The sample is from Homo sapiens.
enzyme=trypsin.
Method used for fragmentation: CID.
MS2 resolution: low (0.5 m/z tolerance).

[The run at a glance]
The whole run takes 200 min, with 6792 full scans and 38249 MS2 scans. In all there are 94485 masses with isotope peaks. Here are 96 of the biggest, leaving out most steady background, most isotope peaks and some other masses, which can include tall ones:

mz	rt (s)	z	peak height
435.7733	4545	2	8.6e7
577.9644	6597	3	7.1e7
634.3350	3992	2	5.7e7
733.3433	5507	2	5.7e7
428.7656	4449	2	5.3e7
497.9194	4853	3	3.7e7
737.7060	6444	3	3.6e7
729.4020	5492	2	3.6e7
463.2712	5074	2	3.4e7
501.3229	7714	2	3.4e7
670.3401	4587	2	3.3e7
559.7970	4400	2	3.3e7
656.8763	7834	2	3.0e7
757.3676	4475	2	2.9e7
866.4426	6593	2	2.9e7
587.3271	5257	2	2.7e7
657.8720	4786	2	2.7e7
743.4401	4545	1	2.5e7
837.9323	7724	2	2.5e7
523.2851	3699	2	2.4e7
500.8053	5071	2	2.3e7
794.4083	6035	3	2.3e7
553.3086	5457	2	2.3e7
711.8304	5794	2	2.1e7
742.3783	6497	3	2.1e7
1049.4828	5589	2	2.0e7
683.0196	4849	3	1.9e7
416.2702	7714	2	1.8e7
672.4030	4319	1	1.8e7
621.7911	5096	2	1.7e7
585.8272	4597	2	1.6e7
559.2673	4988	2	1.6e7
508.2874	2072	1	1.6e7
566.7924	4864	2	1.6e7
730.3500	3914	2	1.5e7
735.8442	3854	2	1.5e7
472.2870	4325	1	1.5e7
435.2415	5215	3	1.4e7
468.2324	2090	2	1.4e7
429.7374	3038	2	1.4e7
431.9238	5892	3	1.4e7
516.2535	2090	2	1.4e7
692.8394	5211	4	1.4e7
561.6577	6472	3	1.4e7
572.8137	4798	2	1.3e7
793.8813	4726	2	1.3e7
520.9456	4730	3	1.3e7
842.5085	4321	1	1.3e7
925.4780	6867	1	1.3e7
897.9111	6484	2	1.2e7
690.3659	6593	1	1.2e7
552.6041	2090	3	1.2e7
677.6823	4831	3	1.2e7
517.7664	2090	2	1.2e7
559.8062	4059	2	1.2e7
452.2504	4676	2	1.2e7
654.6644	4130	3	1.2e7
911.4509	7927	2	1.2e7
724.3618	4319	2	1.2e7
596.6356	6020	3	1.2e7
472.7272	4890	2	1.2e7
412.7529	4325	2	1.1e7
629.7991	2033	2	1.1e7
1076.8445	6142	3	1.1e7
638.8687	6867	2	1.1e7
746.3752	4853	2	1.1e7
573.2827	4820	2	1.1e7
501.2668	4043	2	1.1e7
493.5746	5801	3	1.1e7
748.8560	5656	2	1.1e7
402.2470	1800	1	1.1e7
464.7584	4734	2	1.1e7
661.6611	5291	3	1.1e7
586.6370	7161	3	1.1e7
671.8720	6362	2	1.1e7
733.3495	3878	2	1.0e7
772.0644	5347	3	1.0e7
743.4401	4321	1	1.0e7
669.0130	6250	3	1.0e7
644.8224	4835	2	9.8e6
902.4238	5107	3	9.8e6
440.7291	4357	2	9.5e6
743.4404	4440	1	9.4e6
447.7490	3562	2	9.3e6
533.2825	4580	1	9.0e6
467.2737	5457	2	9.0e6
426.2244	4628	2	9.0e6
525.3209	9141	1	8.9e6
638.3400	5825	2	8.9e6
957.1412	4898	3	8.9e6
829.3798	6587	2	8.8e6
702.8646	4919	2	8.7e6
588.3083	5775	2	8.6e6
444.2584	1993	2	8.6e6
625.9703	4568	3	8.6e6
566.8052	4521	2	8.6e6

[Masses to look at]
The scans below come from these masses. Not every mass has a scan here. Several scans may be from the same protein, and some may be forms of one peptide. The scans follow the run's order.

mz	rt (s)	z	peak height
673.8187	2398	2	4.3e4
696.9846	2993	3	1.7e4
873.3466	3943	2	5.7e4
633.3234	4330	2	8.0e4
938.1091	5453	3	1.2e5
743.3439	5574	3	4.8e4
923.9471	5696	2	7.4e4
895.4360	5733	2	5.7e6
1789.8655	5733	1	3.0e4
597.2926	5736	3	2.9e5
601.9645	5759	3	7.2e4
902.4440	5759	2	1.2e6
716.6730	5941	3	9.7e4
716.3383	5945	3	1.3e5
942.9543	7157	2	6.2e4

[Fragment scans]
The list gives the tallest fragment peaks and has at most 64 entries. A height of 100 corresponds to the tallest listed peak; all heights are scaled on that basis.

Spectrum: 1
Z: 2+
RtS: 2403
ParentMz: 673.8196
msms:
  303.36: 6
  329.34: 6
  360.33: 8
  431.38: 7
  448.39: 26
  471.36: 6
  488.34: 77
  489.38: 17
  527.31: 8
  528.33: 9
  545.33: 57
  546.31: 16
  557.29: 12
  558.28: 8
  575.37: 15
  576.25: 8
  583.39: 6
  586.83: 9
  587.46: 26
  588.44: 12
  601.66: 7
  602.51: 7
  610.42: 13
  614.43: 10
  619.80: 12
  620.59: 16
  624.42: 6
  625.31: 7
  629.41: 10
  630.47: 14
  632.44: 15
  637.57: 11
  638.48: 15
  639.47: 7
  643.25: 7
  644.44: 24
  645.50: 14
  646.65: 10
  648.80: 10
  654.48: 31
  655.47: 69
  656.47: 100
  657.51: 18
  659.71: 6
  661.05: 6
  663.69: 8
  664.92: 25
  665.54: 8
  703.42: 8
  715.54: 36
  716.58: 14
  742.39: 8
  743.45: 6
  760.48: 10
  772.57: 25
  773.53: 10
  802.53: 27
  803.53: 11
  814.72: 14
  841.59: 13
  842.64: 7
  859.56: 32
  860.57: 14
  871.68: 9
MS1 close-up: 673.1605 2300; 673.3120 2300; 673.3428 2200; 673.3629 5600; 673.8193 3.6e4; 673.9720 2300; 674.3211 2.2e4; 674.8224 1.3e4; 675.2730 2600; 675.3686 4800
Best hit: SGSDE(+57.02)VQVGQQR
Probability: 50%
Lower-ranked matches: SGSD(+57.02)EVQVGQQR (confidence 25%)
Positional isomers that this scan does not fully resolve.
Protein: Complement C3 (C3, P01024), if the peptide is right
Fragment ions, taking the likeliest candidate:
- y2, 303.36
- b4-H2O, 329.34
- y3, 431.38
- y4-NH3, 471.36
- y4, 488.34
- y4 iso1, 489.38
- y5, 587.46
- y5 iso1, 588.44
- b6-H2O, 614.43
- y11^2+, 630.47
- b6, 632.44
- precursor-H2O^2+, 664.92
- y6, 715.54
- y6 iso1, 716.58
- b7-H2O, 742.39
- b7, 760.48
- y7, 814.72
- b8-H2O, 841.59
- b8, 859.56
- b8 iso1, 860.57

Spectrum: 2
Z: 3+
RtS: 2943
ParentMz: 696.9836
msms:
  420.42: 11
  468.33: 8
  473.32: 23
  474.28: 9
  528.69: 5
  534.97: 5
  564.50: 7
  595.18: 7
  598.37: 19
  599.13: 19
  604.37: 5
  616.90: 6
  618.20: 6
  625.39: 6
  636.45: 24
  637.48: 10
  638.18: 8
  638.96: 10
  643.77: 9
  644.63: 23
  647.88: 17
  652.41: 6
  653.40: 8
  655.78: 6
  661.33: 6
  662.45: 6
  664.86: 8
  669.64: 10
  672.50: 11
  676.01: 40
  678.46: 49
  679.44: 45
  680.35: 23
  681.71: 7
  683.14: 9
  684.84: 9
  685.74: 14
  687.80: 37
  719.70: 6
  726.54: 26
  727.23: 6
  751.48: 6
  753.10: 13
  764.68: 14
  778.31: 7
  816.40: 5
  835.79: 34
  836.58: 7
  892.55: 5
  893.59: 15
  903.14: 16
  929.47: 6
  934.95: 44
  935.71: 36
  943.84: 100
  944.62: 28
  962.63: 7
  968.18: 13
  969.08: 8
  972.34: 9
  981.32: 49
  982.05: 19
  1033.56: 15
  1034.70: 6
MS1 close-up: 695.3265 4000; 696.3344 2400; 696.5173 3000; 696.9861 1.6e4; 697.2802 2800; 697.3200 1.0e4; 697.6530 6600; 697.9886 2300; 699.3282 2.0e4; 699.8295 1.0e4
Best hit: KGVC(+57.02)E(+14.02)ETSGAYEKTDTDGK
Probability: 60%
Lower-ranked matches: KGVC(+57.02)EE(+14.02)TSGAYEKTDTDGK (confidence 25%)
Positional isomers that this scan does not fully resolve.
Protein: Protein AMBP (AMBP, P02760)
Fragment ions, taking the likeliest candidate:
- y4, 420.42
- y10^2+, 564.50
- y6 or y12^2+, 636.45
- y14^2+, 751.48
- y7, 764.68
- b15^2+, 835.79
- y8, 893.59
- y16^2+, 903.14
- b17^2+, 943.84
- b9, 962.63
- b18^2+ or y18-H2O^2+, 972.34
- y18^2+, 981.32
- b10, 1033.56
- b10 iso1, 1034.70

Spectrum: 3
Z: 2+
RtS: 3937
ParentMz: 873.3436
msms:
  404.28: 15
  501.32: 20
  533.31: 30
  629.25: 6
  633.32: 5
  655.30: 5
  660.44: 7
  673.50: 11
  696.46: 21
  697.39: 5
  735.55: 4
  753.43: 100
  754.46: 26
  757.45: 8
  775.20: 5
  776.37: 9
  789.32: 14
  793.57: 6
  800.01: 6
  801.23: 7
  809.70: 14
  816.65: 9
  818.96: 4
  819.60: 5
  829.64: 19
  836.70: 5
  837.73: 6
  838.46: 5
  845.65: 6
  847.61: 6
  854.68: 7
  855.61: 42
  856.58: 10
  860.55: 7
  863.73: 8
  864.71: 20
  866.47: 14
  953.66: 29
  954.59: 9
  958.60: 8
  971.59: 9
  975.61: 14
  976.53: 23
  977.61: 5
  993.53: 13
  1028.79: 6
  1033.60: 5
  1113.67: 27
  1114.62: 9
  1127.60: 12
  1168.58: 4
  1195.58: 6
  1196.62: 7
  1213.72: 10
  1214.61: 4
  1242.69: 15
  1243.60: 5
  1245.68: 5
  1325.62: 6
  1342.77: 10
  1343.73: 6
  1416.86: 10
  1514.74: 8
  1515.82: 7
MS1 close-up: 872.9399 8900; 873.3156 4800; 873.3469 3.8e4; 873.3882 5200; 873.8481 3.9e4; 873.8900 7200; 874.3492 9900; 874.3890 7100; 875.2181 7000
Best hit: AGNSC(+71.04)EC(+57.02)SLGYEGDGR
Probability: 70%
Lower-ranked matches: -
Protein: Stabilin-1 (STAB1, Q9NY15), if the peptide is right
Fragment ions:
- y4, 404.28
- y5, 533.31
- b6, 633.32
- y6, 696.46
- y6 iso1, 697.39
- y7-H2O, 735.55
- y7, 753.43
- y7 iso1, 754.46
- b7-NH3, 776.37
- b7, 793.57
- y14^2+, 809.70
- precursor-H2O^2+, 864.71
- y8, 866.47
- y9, 953.66
- y9 iso1, 954.59
- b9-H2O, 975.61
- b9-NH3, 976.53
- b9-NH3 iso1, 977.61
- b9, 993.53
- b10-NH3, 1033.60
- y10, 1113.67
- y10 iso1, 1114.62
- b11-H2O, 1195.58
- b11-NH3, 1196.62
- b11, 1213.72
- b11 iso1, 1214.61
- y11, 1242.69
- y11 iso1, 1243.60
- b12-NH3, 1325.62
- b12, 1342.77
- b12 iso1, 1343.73
- y12, 1416.86
- b14, 1514.74
- b14 iso1, 1515.82

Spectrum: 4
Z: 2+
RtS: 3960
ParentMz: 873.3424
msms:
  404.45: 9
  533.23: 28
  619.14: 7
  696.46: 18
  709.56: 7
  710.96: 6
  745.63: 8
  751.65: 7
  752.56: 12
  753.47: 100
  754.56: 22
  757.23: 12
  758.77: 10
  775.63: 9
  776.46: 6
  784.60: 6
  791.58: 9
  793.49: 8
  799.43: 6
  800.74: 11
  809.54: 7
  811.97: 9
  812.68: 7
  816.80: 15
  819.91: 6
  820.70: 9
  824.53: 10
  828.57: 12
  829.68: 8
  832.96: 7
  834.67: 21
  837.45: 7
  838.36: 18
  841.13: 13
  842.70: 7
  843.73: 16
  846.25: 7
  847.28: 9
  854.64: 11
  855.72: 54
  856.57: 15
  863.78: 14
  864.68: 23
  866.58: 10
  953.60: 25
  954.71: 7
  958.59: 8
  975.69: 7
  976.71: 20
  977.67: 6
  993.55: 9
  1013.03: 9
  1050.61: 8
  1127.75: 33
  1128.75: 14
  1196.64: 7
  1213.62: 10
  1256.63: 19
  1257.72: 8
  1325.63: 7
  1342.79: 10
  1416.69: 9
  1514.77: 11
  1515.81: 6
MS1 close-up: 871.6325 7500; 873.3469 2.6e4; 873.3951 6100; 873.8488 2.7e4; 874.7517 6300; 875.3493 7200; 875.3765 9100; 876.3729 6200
Best hit: AGNSC(+57.02)EC(+71.04)SLGYEGDGR
Probability: 90%
Lower-ranked matches: -
Protein: Stabilin-1 (STAB1, Q9NY15)
Fragment ions:
- y4, 404.45
- y5, 533.23
- y6, 696.46
- y13^2+, 752.56
- y7, 753.47
- y7 iso1, 754.56
- b7, 793.49
- y14^2+, 809.54
- precursor-H2O^2+, 864.68
- y8, 866.58
- y9, 953.60
- y9 iso1, 954.71
- b9, 993.55
- b10, 1050.61
- y10, 1127.75
- y10 iso1, 1128.75
- b11-NH3, 1196.64
- b11, 1213.62
- y11, 1256.63
- y11 iso1, 1257.72
- b12-NH3, 1325.63
- b12, 1342.79
- y12, 1416.69
- b14, 1514.77
- b14 iso1, 1515.81

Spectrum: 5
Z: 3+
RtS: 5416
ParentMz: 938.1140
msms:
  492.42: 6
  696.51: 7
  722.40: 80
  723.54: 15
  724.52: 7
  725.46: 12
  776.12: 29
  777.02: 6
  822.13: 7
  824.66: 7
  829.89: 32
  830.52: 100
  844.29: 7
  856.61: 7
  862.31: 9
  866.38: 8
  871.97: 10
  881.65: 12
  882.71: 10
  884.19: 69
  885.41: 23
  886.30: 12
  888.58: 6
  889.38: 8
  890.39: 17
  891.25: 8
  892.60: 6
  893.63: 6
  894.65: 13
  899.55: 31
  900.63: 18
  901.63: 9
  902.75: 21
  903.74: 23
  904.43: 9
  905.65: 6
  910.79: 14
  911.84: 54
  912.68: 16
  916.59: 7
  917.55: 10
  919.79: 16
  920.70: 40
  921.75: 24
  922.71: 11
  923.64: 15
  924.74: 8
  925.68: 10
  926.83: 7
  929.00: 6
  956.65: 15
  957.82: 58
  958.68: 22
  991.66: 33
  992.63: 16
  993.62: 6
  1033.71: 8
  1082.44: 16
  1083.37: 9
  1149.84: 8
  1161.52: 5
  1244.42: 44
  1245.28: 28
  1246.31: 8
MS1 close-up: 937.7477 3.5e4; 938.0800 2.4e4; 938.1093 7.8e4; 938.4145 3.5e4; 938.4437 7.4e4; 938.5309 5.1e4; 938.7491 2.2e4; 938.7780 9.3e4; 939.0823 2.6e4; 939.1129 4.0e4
Best hit: EGVQKEDIPPAD(+57.02)LSDQVPDTESETR
Probability: 15%
Lower-ranked matches: EGVQKEDIPPADLSDQVPD(+57.02)TESETR (confidence 10%); EGVQKEDIPPADLSD(+57.02)QVPDTESETR (confidence 5%)
Positional isomers that this scan does not fully resolve.
Protein: Complement C3 (C3, P01024), if the peptide is right
Fragment ions, taking the likeliest candidate:
- y4, 492.42
- y6, 722.40
- y6 iso1, 723.54
- b13^2+, 725.46
- b16^2+, 890.39
- b8, 899.55
- b8 iso1, 900.63
- y17^2+, 957.82
- y9, 1033.71
- y10, 1161.52

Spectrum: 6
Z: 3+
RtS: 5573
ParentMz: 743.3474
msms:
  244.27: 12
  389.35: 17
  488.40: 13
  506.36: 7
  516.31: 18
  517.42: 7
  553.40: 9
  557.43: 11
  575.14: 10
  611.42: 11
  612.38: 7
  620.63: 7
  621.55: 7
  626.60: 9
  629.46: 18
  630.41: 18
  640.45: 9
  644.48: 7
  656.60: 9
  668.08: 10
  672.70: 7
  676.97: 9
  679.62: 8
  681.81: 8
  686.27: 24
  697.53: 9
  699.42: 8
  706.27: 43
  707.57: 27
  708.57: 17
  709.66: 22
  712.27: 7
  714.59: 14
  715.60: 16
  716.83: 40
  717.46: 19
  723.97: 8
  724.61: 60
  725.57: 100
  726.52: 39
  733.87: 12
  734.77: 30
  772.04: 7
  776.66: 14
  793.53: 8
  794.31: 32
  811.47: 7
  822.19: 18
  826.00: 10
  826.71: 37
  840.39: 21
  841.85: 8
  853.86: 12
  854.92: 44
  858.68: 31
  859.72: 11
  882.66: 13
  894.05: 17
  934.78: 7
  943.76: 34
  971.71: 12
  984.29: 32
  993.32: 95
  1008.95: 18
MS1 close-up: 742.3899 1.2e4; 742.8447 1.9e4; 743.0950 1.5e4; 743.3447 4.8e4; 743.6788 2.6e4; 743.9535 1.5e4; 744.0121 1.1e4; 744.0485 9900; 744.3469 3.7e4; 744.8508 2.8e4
Best hit: no confident match

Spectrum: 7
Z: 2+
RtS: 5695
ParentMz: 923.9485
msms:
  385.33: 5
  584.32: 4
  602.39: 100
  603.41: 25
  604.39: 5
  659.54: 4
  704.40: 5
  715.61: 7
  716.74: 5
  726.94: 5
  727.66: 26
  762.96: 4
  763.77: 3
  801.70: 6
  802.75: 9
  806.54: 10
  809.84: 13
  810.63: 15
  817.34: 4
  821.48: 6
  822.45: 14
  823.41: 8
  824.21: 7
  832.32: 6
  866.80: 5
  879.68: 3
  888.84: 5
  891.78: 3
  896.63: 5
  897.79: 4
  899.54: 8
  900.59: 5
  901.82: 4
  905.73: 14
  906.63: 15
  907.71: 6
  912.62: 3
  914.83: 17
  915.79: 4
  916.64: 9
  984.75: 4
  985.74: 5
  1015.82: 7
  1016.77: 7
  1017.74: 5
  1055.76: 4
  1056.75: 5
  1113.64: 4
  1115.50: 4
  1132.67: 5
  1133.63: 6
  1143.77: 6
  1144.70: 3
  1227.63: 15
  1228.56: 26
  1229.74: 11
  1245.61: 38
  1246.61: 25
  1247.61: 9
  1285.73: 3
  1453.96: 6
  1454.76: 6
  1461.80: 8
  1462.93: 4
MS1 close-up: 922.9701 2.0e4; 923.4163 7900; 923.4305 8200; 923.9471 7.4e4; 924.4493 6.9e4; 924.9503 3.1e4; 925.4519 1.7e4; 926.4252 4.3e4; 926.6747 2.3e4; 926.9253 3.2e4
Best hit: DIC(+57.02)EE(+57.02)QVNSLPGSITK
Probability: 35%
Lower-ranked matches: DIC(+57.02)E(+57.02)EQVNSLPGSITK (confidence 35%)
Positional isomers that this scan does not fully resolve.
Protein: Complement C3 (C3, P01024), if the peptide is right
Fragment ions, taking the likeliest candidate:
- y6, 602.39
- y6 iso1, 603.41
- b5, 704.40
- y7, 715.61
- y8, 802.75
- y14^2+, 809.84
- b6, 832.32
- y15^2+, 866.80
- y9-NH3, 899.54
- y9-NH3 iso1, 900.59
- y9, 916.64
- y10, 1015.82
- b9-NH3, 1115.50
- b9, 1132.67
- y11, 1143.77
- y11 iso1, 1144.70
- b10-H2O, 1227.63
- b10-NH3, 1228.56
- b10-NH3 iso1, 1229.74
- b10, 1245.61
- b10 iso1, 1246.61

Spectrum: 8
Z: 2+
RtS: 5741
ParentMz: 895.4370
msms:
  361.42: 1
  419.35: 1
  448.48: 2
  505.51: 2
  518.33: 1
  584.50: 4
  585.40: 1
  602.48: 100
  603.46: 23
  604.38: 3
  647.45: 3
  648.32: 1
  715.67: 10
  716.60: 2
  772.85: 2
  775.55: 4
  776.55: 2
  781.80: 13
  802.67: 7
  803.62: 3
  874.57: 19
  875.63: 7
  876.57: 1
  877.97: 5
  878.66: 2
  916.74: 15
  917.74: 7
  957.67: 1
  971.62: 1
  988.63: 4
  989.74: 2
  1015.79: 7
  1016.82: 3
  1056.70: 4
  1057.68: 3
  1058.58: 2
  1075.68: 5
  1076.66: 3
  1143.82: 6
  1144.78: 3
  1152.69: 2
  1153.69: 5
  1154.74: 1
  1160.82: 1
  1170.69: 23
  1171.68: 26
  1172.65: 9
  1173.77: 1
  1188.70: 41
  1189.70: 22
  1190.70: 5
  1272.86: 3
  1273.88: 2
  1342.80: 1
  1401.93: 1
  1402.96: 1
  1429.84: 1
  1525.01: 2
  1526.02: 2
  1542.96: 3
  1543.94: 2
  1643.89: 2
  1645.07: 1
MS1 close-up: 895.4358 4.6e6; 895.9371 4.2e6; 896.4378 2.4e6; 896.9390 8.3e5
Best hit: DIC(+57.02)EEQVNSLPGSITK
Probability: 99%
Lower-ranked matches: -
Protein: Complement C3 (C3, P01024)
Fragment ions:
- y4, 448.48
- y5, 505.51
- y6-H2O, 584.50
- y6-H2O iso1, 585.40
- y6, 602.48
- y6 iso1, 603.46
- b5, 647.45
- b5 iso1, 648.32
- y7, 715.67
- y7 iso1, 716.60
- b6, 775.55
- b6 iso1, 776.55
- y14^2+, 781.80
- y8, 802.67
- y8 iso1, 803.62
- b7, 874.57
- b7 iso1, 875.63
- y9, 916.74
- y9 iso1, 917.74
- b8, 988.63
- b8 iso1, 989.74
- y10, 1015.79
- y10 iso1, 1016.82
- b9, 1075.68
- b9 iso1, 1076.66
- y11, 1143.82
- y11 iso1, 1144.78
- b10-H2O, 1170.69
- b10-NH3, 1171.68
- b10-NH3 iso1, 1172.65
- b10, 1188.70
- b10 iso1, 1189.70
- y12, 1272.86
- y12 iso1, 1273.88
- b12, 1342.80
- b13, 1429.84
- b14-NH3, 1526.02
- b14, 1542.96

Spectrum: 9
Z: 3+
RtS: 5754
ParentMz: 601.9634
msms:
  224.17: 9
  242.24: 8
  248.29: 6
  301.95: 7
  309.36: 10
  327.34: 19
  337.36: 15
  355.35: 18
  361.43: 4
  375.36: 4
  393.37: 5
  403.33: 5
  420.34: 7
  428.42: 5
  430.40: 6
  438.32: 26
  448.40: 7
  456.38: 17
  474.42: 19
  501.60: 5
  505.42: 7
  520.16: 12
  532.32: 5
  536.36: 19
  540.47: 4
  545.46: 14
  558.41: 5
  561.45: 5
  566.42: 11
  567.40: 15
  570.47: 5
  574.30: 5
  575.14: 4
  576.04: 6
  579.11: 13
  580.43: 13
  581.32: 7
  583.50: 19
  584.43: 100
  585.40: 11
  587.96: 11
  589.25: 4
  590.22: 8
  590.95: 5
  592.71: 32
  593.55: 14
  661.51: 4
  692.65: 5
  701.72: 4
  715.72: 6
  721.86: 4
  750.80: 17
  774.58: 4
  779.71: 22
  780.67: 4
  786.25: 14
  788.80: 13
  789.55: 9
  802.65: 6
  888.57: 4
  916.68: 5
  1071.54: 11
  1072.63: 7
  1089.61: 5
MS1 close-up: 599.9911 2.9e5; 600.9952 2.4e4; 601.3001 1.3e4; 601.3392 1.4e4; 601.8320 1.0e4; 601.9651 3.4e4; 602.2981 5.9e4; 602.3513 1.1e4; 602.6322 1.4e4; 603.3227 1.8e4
Against scan 8, the neutral mass is about 14.01 Da heavier. Recurring here: scan 8's y4, y5, y8 and y9. Shifted by that mass, divided by the ion's charge: scan 8's b6 to 789.55, b7 to 888.57, b9 to 1089.61, y14^2+ to 788.80.
Best hit: DIC(+71.04)EEQVNSLPGSITK
Probability: 85%
Lower-ranked matches: -
Protein: Complement C3 (C3, P01024)
Fragment ions:
- y2, 248.29
- y3, 361.43
- b3, 403.33
- y4, 448.40
- y5, 505.42
- b4, 532.32
- b9-H2O^2+, 536.36
- b9^2+, 545.46
- y6-H2O, 584.43
- y6-H2O iso1, 585.40
- b10-H2O^2+, 592.71
- y14^2+, 788.80
- b6, 789.55
- y8, 802.65
- b7, 888.57
- y9, 916.68
- b9, 1089.61

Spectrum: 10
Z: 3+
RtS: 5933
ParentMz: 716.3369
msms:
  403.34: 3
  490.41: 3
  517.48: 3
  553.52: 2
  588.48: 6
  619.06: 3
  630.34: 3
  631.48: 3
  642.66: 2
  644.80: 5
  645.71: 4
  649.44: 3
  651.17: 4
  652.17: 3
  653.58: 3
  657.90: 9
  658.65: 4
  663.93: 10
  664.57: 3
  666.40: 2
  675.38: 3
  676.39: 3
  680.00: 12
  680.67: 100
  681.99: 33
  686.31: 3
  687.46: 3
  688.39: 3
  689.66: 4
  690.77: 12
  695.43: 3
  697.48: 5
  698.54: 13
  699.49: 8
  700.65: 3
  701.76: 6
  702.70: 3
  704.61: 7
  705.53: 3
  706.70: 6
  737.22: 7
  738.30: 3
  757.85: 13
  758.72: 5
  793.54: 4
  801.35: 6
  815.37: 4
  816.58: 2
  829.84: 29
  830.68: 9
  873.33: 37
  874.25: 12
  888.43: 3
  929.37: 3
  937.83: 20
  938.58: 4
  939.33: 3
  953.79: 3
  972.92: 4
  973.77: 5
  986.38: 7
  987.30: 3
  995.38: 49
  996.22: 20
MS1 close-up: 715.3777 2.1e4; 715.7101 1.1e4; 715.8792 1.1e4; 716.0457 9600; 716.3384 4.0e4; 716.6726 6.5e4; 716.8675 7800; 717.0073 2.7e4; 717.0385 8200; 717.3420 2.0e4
Best hit: SADESGQALLAAGHYASDEVR
Probability: 99%
Lower-ranked matches: -
Protein: Spectrin alpha chain, non-erythrocytic 1 (SPTAN1, Q13813)
Fragment ions:
- y19^3+, 663.93
- b7, 675.38
- y6, 676.39
- y16^2+, 829.84
- y17^2+ or b18^2+, 873.33
- y18^2+ or b19^2+, 937.83
- y19^2+, 995.38

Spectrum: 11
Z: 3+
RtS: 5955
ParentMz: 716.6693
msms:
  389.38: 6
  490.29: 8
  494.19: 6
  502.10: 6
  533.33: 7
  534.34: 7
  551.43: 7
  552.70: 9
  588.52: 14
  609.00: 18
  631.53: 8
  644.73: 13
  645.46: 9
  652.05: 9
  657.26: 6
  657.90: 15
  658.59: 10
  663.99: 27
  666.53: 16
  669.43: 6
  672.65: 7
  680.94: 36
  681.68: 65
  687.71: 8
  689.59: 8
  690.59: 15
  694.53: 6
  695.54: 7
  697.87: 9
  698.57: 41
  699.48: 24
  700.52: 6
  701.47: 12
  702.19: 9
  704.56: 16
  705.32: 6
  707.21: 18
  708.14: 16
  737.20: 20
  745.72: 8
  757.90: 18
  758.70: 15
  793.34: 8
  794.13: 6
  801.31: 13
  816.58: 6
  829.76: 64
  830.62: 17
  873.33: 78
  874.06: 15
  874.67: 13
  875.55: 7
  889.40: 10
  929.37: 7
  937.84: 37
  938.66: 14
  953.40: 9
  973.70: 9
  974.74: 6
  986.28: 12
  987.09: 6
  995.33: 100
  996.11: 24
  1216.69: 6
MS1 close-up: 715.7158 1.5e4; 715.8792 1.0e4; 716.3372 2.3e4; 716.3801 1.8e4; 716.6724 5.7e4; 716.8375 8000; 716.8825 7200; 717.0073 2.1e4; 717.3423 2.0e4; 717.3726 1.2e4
Best hit: SADESGQ(+0.98)ALLAAGHYASDEVR
Probability: 80%
Lower-ranked matches: SADESGQALLAAGHYASDEVR as its M+1 isotope (confidence 5%)
The extra dalton could be deamidation or an isotope peak.
Protein: Spectrin alpha chain, non-erythrocytic 1 (SPTAN1, Q13813)
Fragment ions, taking the likeliest candidate:
- b5, 490.29
- y10^2+, 552.70
- y11^2+, 588.52
- y12^2+, 644.73
- y13^2+, 701.47
- y14^2+ or b15^2+, 737.20
- y15^2+, 801.31
- y16^2+, 829.76
- y17^2+ or b18^2+, 873.33
- b19^2+ or y18^2+, 937.84
- y19^2+, 995.33

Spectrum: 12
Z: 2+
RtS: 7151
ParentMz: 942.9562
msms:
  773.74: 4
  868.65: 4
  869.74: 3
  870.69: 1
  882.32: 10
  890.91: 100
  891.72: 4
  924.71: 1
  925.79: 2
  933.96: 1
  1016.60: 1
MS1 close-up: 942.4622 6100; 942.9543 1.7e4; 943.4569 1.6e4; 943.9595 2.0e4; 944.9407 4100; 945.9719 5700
Best hit: IFFYDSEN(+0.98)PPASEVLR
Probability: 30%
Lower-ranked matches: -
Protein: Serum paraoxonase/arylesterase 1 (PON1, P27169), if the peptide is right
Fragment ions:
- y8, 868.65
- y8 iso1, 869.74

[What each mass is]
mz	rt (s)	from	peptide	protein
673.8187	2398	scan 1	SGSDE(+57.02)VQVGQQR (only a guess)	C3, if the peptide is right
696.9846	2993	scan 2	KGVC(+57.02)E(+14.02)ETSGAYEKTDTDGK (site uncertain)	AMBP
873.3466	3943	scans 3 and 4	AGNSC(+57.02)EC(+71.04)SLGYEGDGR	STAB1
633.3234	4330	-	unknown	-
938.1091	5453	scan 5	EGVQKEDIPPAD(+57.02)LSDQVPDTESETR (only a guess)	C3, if the peptide is right
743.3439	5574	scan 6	unknown	-
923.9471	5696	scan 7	DIC(+57.02)EE(+57.02)QVNSLPGSITK (only a guess)	C3, if the peptide is right
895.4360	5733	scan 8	DIC(+57.02)EEQVNSLPGSITK	C3
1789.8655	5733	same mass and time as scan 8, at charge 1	DIC(+57.02)EEQVNSLPGSITK	C3
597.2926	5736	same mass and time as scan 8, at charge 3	DIC(+57.02)EEQVNSLPGSITK	C3
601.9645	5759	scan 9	DIC(+71.04)EEQVNSLPGSITK	C3
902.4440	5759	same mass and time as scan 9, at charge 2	DIC(+71.04)EEQVNSLPGSITK	C3
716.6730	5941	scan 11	SADESGQ(+0.98)ALLAAGHYASDEVR (uncertain)	SPTAN1
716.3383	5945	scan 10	SADESGQALLAAGHYASDEVR	SPTAN1
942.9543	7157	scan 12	IFFYDSEN(+0.98)PPASEVLR (only a guess)	PON1, if the peptide is right